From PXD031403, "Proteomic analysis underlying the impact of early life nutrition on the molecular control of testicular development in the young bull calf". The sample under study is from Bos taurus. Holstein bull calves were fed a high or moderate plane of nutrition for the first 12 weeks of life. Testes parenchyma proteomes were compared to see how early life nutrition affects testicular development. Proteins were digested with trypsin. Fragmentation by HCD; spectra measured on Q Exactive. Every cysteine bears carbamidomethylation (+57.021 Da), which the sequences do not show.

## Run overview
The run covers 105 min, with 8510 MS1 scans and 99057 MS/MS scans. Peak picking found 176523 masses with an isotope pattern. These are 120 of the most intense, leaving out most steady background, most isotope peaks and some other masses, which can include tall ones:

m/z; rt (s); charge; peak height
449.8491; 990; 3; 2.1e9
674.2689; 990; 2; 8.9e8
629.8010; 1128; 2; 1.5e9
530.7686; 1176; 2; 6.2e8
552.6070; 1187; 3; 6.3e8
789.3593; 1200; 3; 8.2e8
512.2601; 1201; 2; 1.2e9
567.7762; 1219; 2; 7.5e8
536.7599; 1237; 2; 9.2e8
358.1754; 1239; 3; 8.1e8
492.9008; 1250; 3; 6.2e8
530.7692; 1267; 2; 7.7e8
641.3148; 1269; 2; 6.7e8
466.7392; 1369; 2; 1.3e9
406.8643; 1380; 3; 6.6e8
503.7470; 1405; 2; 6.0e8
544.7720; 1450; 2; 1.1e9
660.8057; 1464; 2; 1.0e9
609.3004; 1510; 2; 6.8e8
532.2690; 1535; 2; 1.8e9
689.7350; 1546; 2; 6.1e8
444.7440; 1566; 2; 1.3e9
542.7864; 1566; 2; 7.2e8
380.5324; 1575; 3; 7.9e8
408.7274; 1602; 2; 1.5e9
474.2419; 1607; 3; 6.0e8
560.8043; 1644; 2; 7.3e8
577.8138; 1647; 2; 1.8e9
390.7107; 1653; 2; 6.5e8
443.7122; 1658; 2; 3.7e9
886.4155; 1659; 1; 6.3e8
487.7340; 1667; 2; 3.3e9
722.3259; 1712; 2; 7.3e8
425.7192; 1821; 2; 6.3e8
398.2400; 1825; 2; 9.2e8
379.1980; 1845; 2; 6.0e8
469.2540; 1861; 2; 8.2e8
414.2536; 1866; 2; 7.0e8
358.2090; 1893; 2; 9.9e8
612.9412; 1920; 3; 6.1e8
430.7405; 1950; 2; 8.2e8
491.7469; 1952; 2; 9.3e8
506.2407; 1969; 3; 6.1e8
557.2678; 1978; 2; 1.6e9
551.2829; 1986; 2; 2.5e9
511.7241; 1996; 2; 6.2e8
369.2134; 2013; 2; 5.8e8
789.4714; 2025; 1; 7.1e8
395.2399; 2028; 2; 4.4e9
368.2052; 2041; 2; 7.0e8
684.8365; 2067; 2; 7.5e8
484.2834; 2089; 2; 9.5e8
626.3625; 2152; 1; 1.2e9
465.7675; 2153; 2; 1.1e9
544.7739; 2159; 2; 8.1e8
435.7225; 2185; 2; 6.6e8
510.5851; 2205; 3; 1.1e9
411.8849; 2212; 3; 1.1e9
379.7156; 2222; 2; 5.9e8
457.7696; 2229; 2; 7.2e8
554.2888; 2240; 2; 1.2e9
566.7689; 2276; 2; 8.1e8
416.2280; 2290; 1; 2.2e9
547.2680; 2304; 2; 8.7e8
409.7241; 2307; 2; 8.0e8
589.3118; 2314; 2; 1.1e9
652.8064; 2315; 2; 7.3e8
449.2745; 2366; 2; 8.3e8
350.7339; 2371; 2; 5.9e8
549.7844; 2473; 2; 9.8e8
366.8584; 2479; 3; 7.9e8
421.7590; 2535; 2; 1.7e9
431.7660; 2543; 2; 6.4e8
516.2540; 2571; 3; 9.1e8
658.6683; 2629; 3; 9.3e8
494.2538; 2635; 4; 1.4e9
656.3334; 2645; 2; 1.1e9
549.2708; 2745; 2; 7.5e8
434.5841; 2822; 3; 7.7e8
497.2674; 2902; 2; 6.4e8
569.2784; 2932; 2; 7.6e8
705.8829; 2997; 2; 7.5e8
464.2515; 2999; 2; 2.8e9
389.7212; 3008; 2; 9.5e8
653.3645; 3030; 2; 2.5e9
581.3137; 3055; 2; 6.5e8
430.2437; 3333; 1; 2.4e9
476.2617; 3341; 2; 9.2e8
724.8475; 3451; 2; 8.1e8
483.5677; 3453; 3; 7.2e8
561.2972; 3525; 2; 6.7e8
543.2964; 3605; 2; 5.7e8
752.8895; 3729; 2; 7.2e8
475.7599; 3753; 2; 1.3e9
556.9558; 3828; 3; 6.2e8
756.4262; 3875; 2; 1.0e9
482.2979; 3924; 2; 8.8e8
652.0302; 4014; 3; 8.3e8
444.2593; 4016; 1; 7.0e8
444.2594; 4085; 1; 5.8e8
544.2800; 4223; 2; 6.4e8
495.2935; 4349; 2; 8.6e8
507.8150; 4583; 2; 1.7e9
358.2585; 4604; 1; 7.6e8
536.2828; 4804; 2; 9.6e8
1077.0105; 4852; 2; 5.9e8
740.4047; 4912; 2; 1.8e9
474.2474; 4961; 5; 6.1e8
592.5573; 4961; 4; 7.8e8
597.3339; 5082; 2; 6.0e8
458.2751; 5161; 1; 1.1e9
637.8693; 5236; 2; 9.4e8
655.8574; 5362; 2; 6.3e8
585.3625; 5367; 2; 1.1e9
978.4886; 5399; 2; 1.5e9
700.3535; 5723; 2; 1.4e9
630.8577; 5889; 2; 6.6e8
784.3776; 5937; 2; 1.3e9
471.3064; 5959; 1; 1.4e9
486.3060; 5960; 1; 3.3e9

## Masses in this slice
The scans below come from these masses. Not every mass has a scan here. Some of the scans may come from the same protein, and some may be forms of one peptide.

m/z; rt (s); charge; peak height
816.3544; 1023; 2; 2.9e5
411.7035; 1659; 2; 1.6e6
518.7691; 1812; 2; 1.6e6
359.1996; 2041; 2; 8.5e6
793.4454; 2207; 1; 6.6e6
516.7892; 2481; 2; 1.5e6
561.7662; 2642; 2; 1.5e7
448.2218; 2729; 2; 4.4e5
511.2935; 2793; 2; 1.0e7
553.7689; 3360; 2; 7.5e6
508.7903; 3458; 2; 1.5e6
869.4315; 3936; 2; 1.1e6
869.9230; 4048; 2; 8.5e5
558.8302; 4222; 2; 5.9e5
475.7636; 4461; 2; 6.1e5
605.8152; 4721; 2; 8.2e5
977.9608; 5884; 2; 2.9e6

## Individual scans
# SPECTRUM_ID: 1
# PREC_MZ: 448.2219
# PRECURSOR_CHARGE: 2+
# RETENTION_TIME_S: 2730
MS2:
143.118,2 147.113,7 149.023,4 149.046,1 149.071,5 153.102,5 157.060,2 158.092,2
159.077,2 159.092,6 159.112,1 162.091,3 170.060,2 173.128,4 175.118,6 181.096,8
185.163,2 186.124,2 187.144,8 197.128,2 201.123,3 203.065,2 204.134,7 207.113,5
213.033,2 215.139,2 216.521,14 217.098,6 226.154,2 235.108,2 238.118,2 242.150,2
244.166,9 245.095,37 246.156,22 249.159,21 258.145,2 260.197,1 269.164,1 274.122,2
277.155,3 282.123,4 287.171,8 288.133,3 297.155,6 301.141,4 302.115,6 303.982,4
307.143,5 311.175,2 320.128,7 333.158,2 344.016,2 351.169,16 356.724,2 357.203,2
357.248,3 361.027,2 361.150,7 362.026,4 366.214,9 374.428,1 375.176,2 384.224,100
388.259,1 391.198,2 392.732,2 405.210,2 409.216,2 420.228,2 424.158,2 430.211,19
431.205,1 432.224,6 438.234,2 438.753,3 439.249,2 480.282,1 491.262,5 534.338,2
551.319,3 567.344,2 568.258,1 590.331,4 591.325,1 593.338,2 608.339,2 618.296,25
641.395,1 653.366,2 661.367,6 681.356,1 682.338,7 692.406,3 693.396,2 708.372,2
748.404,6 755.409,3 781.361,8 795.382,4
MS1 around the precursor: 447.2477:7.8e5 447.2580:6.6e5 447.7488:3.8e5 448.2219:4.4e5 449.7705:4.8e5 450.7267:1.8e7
Peak identities:
175.12: y1
246.16: y2
409.22: y3
748.40: y6
245.10: b2
158.09: y1-17
181.10: b2-64
217.10: a2
Leading candidate: M[Oxidation]PLEYAR
ID confidence: 90%
Runners-up: none
Source protein: Glutamate rich 1 (ERICH1, F1MGX3)
Probably co-isolated: FSAVALCK (2+), giving y1 147.11, b2 235.11, y2 307.14, b4 405.21, y3 420.23, y4 491.26, y5 590.33, y6 661.37

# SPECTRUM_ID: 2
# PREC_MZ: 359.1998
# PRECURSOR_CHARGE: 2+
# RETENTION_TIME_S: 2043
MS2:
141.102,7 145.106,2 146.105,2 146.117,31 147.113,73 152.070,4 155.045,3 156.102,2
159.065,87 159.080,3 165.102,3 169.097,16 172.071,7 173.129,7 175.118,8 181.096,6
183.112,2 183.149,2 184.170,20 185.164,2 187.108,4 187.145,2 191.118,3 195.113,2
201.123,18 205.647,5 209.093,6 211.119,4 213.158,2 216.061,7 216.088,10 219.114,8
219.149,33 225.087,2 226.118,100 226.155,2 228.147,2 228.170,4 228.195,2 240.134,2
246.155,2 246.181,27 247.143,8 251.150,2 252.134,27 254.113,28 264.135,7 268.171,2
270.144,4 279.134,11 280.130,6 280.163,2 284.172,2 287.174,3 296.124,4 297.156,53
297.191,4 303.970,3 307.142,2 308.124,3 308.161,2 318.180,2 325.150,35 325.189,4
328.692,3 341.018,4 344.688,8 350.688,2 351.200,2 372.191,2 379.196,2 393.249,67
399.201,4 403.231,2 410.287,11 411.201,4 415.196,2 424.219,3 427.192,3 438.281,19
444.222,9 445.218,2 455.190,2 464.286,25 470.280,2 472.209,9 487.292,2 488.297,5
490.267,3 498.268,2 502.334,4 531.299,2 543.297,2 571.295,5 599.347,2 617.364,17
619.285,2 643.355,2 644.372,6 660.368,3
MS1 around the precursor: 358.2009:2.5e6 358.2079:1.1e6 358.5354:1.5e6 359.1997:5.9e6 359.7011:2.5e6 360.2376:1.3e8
Peak identities: none made
Leading candidate: unidentified

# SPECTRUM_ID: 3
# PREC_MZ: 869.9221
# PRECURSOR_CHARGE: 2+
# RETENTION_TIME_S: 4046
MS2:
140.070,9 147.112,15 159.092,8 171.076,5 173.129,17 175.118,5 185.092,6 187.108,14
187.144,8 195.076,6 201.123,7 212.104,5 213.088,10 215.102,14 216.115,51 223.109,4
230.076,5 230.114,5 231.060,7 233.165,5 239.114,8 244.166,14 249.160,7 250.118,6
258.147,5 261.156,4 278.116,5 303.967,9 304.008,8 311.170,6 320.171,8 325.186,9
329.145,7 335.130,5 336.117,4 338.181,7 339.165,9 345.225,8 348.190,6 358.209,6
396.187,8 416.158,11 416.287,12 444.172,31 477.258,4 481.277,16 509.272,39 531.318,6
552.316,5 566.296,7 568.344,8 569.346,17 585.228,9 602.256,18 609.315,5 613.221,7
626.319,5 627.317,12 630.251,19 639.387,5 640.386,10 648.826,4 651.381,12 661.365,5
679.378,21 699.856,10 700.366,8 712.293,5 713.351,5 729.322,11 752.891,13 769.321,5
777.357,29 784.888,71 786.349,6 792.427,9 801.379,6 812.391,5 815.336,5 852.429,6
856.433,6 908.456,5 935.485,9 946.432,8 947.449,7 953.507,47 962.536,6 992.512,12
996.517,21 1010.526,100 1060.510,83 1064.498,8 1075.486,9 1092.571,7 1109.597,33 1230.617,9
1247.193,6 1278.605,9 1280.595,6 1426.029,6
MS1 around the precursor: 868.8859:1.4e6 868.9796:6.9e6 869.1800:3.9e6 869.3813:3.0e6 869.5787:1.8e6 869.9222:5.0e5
Peak identities:
147.11: y1
416.29: y4
531.32: y5
953.51: y9
477.26: y9^2+
1010.53: y10
1109.60: y11
215.10: b2
329.15: b3
444.17: b4
630.25: b5
729.32: b6
786.35: b7
1092.57: y11-17
613.22: b5-17
712.29: b6-17
769.32: b7-17
187.11: a2
602.26: a5
416.16: internal NDW
159.09: Imm-W
Leading candidate: DVNDWVGPPNNN[Deamidated]GVIK
ID confidence: 95%
Runners-up: none
Source protein: Alpha-amylase (AMY2A, Q3MHH8)

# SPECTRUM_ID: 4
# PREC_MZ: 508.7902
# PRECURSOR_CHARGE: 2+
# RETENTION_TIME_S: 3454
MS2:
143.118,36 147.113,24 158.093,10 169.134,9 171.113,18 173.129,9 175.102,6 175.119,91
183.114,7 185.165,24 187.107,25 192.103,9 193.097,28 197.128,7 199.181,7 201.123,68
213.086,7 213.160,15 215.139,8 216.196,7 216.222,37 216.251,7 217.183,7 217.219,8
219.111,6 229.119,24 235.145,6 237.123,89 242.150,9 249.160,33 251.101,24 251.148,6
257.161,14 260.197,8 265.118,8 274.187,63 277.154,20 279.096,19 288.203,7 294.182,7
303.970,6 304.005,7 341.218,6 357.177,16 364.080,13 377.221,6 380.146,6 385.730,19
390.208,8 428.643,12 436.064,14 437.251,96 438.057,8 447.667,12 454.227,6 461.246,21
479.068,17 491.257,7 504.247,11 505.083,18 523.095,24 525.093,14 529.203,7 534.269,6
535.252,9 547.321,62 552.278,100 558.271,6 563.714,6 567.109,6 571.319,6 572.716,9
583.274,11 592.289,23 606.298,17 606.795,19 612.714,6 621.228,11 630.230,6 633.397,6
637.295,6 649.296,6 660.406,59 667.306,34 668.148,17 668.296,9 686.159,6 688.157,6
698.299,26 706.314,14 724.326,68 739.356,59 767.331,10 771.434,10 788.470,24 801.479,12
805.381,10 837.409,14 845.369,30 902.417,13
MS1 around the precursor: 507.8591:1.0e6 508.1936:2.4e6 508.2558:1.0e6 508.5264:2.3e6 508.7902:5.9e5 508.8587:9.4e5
Peak identities:
175.12: y1
288.20: y2
547.32: y5
660.41: y6
788.47: y7
229.12: b2
357.18: b3
158.09: y1-17
771.43: y7-17
385.73: y7-18^2+
201.12: a2
Leading candidate: DLQLGTTLR
ID confidence: 99%
Runners-up: none
Source protein: Ubiquitin carboxyl-terminal hydrolase 8 (USP8, Q0IIM6)
Probably co-isolated: GLFDEYGSK (2+), giving y1 147.11, b2 171.11, y4 454.23, y5 583.27, y6 698.30, y7 845.37

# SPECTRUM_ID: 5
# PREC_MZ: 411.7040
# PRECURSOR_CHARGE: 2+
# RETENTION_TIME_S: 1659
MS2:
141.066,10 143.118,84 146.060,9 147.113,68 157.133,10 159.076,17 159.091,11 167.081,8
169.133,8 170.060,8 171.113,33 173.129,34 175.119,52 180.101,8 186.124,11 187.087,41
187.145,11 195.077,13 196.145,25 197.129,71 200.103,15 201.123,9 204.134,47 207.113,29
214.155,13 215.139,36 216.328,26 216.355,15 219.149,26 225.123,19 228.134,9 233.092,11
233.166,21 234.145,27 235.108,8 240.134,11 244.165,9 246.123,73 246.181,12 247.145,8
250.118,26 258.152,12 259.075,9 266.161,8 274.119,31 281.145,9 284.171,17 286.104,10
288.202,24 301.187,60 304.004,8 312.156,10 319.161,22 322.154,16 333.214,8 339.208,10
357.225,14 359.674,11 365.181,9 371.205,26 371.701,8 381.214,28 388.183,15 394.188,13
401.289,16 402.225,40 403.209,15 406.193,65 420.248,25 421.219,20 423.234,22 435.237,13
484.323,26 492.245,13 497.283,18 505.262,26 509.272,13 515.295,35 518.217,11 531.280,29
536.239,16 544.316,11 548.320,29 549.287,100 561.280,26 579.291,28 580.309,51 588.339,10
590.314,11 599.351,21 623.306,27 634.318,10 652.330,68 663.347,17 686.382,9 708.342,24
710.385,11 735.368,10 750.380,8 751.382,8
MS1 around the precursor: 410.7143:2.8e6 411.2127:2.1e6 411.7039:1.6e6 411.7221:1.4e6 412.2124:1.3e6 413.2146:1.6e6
Peak identities:
147.11: y1
246.18: y2
333.21: y3
420.25: y4
549.29: y5
735.37: y6
274.12: b2
531.28: y5-18
359.67: y6-17^2+
246.12: a2
159.09: Imm-W
Leading candidate: SWESSVK
ID confidence: 99%
Runners-up: none
Source protein: Caprin family member 2 (CAPRIN2, A0A3Q1MWB6)

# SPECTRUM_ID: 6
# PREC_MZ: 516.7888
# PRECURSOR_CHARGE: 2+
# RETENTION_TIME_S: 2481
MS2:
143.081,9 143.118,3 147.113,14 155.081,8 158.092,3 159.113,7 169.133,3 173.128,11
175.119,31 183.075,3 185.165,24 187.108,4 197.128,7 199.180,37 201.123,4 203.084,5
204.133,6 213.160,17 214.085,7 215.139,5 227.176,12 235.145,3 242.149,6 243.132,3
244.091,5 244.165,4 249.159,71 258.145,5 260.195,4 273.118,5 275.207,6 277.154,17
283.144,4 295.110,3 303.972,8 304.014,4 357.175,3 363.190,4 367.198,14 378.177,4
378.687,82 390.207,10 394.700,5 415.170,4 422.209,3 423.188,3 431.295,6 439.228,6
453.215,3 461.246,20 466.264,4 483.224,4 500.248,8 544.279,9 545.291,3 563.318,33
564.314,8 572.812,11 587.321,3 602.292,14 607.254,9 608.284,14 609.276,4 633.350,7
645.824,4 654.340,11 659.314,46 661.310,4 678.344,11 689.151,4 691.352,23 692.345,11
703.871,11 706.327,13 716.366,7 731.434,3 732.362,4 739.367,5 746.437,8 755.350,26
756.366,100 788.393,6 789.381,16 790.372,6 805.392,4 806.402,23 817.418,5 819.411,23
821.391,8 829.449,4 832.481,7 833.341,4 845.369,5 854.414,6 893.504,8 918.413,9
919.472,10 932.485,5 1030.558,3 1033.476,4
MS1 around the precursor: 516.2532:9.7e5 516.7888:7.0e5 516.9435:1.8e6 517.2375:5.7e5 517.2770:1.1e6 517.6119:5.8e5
Peak identities:
147.11: y1
204.13: y2
367.20: y3
466.26: y4
563.32: y5
678.34: y6
806.40: y7
919.47: y8
227.18: b2
829.45: b7
187.11: y2-17
661.31: y6-17
788.39: y7-18
789.38: y7-17
394.70: y7-18^2+
199.18: a2
Leading candidate: ILQDPVYGK
ID confidence: 99%
Runners-up: none
Source protein: Vacuolar protein sorting-associated protein 8 homolog (VPS8, A0A3Q1MA47)
Probably co-isolated: IYFM[Oxidation]AGASR (2+), giving y1 175.12, b2 277.15, y4 390.21, y5 461.25, y6 608.28, y7 755.35, y8 918.41

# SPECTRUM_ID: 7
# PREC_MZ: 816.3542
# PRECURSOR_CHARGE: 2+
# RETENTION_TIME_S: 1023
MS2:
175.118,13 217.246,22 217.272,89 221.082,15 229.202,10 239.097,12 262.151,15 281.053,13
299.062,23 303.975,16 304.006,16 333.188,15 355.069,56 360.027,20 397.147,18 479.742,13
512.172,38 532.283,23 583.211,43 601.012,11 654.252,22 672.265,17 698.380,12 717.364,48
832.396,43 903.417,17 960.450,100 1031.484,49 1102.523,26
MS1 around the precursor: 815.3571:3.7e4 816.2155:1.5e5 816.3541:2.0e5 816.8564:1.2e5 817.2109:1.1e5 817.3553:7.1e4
Peak identities:
175.12: y1
262.15: y2
333.19: y3
532.28: y6
717.36: y9
832.40: y10
903.42: y11
960.45: y12
1031.48: y13
1102.52: y14
672.27: b9
397.15: b6-18
512.17: b7-18
583.21: b8-18
654.25: b9-18
Leading candidate: EGGGGGDAAGADGGAGAAASR
ID confidence: 99%
Runners-up: none
Source protein: non-specific serine/threonine protein kinase (KSR1, A0A3Q1LQP3)

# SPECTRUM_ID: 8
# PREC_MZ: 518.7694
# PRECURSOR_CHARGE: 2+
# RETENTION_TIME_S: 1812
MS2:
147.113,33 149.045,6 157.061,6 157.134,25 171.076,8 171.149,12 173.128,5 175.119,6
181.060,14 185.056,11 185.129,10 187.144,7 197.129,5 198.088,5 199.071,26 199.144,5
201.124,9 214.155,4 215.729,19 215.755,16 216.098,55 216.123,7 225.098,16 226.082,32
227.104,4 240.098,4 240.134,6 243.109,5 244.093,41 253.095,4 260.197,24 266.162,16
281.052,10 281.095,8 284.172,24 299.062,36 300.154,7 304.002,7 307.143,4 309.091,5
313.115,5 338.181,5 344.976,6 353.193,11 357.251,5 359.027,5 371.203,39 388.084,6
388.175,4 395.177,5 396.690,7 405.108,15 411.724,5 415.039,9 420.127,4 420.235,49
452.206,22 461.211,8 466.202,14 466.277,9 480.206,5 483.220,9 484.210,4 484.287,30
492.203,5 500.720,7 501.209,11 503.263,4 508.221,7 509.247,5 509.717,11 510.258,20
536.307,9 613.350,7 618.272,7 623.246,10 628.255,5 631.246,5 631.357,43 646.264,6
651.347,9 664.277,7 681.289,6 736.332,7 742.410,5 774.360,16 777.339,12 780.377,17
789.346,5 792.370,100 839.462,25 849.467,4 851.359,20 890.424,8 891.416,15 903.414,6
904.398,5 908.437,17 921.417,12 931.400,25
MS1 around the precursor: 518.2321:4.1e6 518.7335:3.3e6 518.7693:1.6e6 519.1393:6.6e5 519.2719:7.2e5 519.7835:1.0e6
Peak identities:
147.11: y1
260.20: y2
536.31: y4
780.38: y6
908.44: y7
777.34: b6
890.42: b7
891.42: y7-17
240.13: b2-17
483.22: b4-18
510.26: p-17^2+
Leading candidate: KQEDFELK
ID confidence: 90%
Runners-up: none
Source protein: Protein KRI1 homolog (KRI1, Q0V8M0)
Probably co-isolated: ALDLDSNCK (2+), giving b2 185.13, b3 300.15, y2 307.14, y4 508.22, y5 623.25, y6 736.33, y7 851.36

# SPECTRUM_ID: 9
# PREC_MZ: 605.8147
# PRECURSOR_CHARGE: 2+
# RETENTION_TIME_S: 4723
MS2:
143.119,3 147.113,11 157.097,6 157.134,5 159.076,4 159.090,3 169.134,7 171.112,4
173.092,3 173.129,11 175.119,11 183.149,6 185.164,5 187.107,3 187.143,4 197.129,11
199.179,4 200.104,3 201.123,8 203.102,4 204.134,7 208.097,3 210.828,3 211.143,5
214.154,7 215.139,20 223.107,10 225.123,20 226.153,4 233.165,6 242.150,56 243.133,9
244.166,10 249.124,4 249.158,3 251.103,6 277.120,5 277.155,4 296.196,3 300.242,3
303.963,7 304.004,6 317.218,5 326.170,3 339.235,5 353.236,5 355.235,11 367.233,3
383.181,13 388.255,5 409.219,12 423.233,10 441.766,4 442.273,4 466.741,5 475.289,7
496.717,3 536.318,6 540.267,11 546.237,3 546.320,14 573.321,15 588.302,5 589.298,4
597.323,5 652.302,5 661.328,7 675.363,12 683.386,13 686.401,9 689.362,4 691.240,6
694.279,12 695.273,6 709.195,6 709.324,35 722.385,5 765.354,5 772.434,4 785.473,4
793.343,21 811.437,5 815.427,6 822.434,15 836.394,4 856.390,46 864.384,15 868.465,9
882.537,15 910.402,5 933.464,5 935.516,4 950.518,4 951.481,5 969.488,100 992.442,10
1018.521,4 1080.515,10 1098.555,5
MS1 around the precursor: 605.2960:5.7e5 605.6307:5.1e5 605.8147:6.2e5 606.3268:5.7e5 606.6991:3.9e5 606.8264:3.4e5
Peak identities:
175.12: y1
409.22: y3
652.30: y5
709.32: y6
856.39: y7
969.49: y8
242.15: b2
355.24: b3
951.48: y8-18
1080.52: y9-17
540.27: y9-18^2+
225.12: b2-17
214.15: a2
Leading candidate: LQLFGQDFSR
ID confidence: 99%
Runners-up: none
Source protein: Rho GTPase activating protein 45 (ARHGAP45, A0AAA9S2U6)
Probably co-isolated: DSGRDYVAQFEASALGK (3+), giving y1 147.11, y2 204.13, y3 317.22, y4 388.26, y5 475.29, y6 546.32, y7 675.36, b6 694.28, b7 793.34, y8 822.43, b8 864.38, b9 992.44

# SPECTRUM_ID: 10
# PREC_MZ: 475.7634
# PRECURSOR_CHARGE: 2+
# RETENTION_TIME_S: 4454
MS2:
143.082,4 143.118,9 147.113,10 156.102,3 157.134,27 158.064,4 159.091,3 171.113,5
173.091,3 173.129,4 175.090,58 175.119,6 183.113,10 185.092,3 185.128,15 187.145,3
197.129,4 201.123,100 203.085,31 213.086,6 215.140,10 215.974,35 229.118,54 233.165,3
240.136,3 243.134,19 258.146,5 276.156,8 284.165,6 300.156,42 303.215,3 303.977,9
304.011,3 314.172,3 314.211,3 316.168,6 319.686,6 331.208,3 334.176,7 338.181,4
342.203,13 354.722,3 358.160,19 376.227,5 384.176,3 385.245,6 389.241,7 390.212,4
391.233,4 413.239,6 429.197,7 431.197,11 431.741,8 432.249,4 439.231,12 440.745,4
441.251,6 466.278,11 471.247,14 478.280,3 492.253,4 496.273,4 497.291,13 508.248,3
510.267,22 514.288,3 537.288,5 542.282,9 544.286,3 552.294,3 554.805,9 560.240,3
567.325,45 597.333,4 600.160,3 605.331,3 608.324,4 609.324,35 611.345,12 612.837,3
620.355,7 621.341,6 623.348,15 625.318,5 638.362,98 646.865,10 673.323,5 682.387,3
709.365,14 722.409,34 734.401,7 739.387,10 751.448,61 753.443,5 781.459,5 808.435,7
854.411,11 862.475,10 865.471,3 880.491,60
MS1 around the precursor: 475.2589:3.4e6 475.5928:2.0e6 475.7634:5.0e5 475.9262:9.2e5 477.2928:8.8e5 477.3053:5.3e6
Peak identities:
147.11: y1
276.16: y2
389.24: y3
609.32: y5
722.41: y6
229.12: b2
342.20: b3
258.15: y2-18
201.12: a2
314.21: a3
334.18: internal IGY
Leading candidate: DLIGYLEK
ID confidence: 99%
Runners-up: none
Source protein: Rho GTPase activating protein 45 (ARHGAP45, A0AAA9S2U6)
Probably co-isolated: MALDIEIATYRK (3+), giving b2 203.09, y2 303.22, b3 316.17, b4 431.20, y3 466.28, y4 567.33, y5 638.36, b6 673.32, y6 751.45, y7 880.49

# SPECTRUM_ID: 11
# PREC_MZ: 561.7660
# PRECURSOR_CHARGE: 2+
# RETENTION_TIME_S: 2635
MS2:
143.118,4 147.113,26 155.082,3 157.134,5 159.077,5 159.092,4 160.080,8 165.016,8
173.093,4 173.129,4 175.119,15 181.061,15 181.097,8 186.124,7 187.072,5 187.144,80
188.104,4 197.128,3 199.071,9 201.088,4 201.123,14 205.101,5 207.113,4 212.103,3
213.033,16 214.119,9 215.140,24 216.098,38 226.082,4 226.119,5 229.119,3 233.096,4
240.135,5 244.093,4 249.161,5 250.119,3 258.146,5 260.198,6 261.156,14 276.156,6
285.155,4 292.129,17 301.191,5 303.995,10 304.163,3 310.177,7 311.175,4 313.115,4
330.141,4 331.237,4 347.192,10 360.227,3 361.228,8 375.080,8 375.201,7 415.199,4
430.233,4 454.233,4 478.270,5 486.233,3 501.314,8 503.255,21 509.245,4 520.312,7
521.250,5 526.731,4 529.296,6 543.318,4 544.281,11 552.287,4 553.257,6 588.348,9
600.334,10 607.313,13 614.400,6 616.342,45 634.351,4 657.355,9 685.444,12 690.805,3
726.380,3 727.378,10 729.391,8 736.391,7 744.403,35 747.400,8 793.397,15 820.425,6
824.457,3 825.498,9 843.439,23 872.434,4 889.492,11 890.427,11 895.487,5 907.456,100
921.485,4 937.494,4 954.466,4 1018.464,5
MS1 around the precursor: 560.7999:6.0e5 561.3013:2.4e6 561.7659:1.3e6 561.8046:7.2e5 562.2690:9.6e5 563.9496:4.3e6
Peak identities:
147.11: y1
260.20: y2
331.24: y3
478.27: y4
607.31: y5
304.16: y5^2+
793.40: y6
216.10: b2
330.14: b3
543.32: y5-64
729.39: y6-64
843.44: y7-64
1018.46: y8-17
509.25: y8-18^2+
199.07: b2-17
313.12: b3-17
188.10: a2
553.26: p-17^2+
159.09: Imm-W
Leading candidate: SQNWEM[Oxidation]AIK
ID confidence: 99%
Runners-up: none
Source protein: Peptidyl-prolyl cis-trans isomerase D (PPID, P26882)

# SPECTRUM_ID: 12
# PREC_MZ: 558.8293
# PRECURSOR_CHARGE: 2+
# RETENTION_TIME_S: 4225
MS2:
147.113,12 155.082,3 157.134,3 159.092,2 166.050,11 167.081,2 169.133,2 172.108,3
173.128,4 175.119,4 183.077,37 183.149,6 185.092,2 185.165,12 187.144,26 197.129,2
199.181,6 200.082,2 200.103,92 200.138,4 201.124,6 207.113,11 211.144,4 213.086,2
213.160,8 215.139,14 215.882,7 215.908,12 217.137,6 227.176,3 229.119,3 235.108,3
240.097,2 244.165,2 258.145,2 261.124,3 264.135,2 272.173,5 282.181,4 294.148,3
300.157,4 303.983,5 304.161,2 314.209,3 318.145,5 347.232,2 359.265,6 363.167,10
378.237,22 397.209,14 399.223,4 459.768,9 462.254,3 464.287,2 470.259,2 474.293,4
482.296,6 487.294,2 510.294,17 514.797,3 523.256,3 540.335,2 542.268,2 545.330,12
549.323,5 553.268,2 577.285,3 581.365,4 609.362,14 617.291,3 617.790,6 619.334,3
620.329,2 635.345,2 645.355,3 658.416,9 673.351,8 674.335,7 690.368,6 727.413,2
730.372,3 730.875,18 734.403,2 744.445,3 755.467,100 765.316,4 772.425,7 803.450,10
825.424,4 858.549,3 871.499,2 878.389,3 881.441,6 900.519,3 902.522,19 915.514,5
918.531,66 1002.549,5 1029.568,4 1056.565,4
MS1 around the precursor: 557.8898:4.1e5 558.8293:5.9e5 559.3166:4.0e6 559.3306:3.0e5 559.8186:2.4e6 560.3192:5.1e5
Peak identities:
147.11: y1
462.25: y4
577.29: y5
690.37: y6
803.45: y7
902.52: y8
215.14: b2
314.21: b3
258.15: y2-18
197.13: b2-18
187.14: a2
Leading candidate: TIVLLDSVEK
ID confidence: 90%
Runners-up: none
Source protein: Vacuolar protein sorting-associated protein 8 homolog (VPS8, A0A3Q1MA47)
Probably co-isolated: AQYPIADLVK (2+), giving b2 200.10, y3 359.27, b3 363.17, y4 474.29, y5 545.33, y6 658.42, y7 755.47, y8 918.53

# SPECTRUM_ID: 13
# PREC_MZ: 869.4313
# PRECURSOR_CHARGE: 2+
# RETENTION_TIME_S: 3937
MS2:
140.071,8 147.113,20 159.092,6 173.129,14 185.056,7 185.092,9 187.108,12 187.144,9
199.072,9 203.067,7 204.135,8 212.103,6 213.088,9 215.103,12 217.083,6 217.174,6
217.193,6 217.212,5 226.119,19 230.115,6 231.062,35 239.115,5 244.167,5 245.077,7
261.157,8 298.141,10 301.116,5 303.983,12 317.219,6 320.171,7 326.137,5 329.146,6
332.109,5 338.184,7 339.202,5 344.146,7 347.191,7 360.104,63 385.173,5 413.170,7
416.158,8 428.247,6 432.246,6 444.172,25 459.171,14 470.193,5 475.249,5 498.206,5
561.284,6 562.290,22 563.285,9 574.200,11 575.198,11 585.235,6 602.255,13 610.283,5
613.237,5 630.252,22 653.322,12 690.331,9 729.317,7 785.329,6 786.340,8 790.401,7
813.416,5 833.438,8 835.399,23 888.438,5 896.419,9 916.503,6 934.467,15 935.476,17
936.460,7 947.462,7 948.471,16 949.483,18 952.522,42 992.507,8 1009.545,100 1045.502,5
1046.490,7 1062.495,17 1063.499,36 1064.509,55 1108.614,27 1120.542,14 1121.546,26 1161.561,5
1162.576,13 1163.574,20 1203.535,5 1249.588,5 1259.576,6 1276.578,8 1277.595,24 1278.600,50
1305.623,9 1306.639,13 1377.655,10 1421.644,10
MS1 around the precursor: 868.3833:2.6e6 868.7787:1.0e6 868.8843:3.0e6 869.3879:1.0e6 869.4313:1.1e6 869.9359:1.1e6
Compared with scan 3, this peptide measures about 0.98 Da lighter. Recurring here: scan 3's b2, b3, b4, b5, b6, b7 and y1. Shifted by that mass: scan 3's y9 to 952.52, y10 to 1009.55, y11 to 1108.61.
Peak identities:
147.11: y1
952.52: y9
1009.55: y10
1108.61: y11
215.10: b2
329.15: b3
444.17: b4
630.25: b5
729.32: b6
786.34: b7
992.51: y10-17
187.11: a2
602.26: a5
416.16: internal NDW
159.09: Imm-W
Leading candidate: DVNDWVGPPNNNGVIK
ID confidence: 90%
Runners-up: none
Source protein: Alpha-amylase (AMY2A, Q3MHH8)

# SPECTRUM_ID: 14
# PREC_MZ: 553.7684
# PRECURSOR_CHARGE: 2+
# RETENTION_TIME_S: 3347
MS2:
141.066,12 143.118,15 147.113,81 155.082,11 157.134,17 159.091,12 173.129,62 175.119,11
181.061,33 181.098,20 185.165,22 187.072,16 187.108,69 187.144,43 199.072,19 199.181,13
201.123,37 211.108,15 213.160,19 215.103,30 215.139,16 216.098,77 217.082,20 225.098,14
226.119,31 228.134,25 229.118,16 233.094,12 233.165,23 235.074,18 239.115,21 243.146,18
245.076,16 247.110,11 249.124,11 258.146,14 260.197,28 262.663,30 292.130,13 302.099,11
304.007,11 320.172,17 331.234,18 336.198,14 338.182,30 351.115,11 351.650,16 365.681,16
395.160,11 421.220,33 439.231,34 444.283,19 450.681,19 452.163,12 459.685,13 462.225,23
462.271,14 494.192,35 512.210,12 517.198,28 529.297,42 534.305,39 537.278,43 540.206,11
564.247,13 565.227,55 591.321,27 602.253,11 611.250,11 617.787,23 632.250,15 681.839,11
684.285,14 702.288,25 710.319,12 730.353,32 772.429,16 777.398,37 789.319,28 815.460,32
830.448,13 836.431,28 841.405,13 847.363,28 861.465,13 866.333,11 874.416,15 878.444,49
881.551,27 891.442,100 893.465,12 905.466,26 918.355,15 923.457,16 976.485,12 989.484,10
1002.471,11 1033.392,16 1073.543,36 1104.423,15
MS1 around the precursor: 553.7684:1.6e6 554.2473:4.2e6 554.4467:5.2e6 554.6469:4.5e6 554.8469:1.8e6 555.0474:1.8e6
Compared with scan 11, this peptide measures about 16.00 Da lighter. The peaks in common include that scan's b2, y1, y2 and y3. Shifted by that mass: that scan's y4 to 462.27, y5 to 591.32, y6 to 777.40.
Peak identities:
147.11: y1
260.20: y2
331.23: y3
462.27: y4
591.32: y5
777.40: y6
891.44: y7
216.10: b2
874.42: y7-17
1002.47: y8-17
199.07: b2-17
159.09: Imm-W
Leading candidate: SQNWEMAIK
ID confidence: 99%
Runners-up: none
Source protein: Peptidyl-prolyl cis-trans isomerase D (PPID, P26882)

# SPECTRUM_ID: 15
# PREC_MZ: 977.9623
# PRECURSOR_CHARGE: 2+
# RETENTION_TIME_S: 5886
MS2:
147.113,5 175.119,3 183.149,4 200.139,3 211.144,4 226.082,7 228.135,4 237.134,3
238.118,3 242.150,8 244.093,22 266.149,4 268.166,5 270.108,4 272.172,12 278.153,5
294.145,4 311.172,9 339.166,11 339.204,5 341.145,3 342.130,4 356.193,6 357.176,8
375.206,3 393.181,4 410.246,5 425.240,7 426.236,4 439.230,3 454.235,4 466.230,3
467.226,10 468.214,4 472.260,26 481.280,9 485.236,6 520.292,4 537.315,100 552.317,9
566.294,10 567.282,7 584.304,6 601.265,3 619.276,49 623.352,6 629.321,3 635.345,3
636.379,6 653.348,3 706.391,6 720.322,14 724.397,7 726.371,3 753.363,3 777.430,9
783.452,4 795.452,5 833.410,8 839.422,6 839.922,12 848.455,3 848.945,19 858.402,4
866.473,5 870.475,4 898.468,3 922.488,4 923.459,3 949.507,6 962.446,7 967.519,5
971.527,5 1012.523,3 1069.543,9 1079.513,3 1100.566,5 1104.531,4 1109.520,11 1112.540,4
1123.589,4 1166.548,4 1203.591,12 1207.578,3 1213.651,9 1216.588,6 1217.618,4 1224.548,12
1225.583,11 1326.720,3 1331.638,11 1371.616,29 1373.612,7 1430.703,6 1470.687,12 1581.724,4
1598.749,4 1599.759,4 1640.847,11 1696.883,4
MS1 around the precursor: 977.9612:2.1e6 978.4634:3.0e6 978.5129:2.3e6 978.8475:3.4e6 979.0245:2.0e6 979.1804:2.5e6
Peak identities:
147.11: y1
278.15: y2
393.18: y3
619.28: y5
720.32: y6
833.41: y7
962.45: y8
1109.52: y9
1224.55: y10
1371.62: y11
1470.69: y12
1598.75: y13
244.09: b2
357.18: b3
485.24: b4
584.30: b5
601.27: y5-18
1581.72: y13-17
226.08: b2-18
339.17: b3-18
467.23: b4-18
468.21: b4-17
566.29: b5-18
567.28: b5-17
342.13: internal PED
356.19: internal NIQ
375.21: internal QVF
1599.76: y13 M+1
Leading candidate: ENIQVFDFELTPEDMK
ID confidence: 99%
Runners-up: none
Source protein: Dihydrodiol dehydrogenase 3 (P52898)

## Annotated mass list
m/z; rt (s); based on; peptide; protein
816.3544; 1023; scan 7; EGGGGGDAAGADGGAGAAASR; KSR1
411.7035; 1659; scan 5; SWESSVK; CAPRIN2
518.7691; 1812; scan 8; KQEDFELK; KRI1
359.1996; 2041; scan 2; no label; -
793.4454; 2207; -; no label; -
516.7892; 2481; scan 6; ILQDPVYGK; VPS8
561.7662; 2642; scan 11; SQNWEM[Oxidation]AIK; PPID
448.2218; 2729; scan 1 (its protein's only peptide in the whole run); M[Oxidation]PLEYAR; ERICH1 (rests on one peptide)
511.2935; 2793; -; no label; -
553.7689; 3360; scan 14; SQNWEMAIK; PPID
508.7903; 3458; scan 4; DLQLGTTLR; USP8
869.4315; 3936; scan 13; DVNDWVGPPNNNGVIK; AMY2A
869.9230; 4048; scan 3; DVNDWVGPPNNN[Deamidated]GVIK; AMY2A
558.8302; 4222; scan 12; TIVLLDSVEK; VPS8
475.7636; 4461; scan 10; DLIGYLEK; ARHGAP45
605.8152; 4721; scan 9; LQLFGQDFSR; ARHGAP45
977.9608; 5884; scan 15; ENIQVFDFELTPEDMK; Dihydrodiol dehydrogenase 3 (P52898)

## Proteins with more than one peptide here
- Scans 6 and 12: 2 peptides of Vacuolar protein sorting-associated protein 8 homolog (VPS8, A0A3Q1MA47). These scans cover residues 401-410 and 1180-1188 of its 1415 residues.
- Scans 9 and 10: 2 peptides of Rho GTPase activating protein 45 (ARHGAP45, A0AAA9S2U6). These scans cover residues 398-405 and 856-865 of its 1258 residues.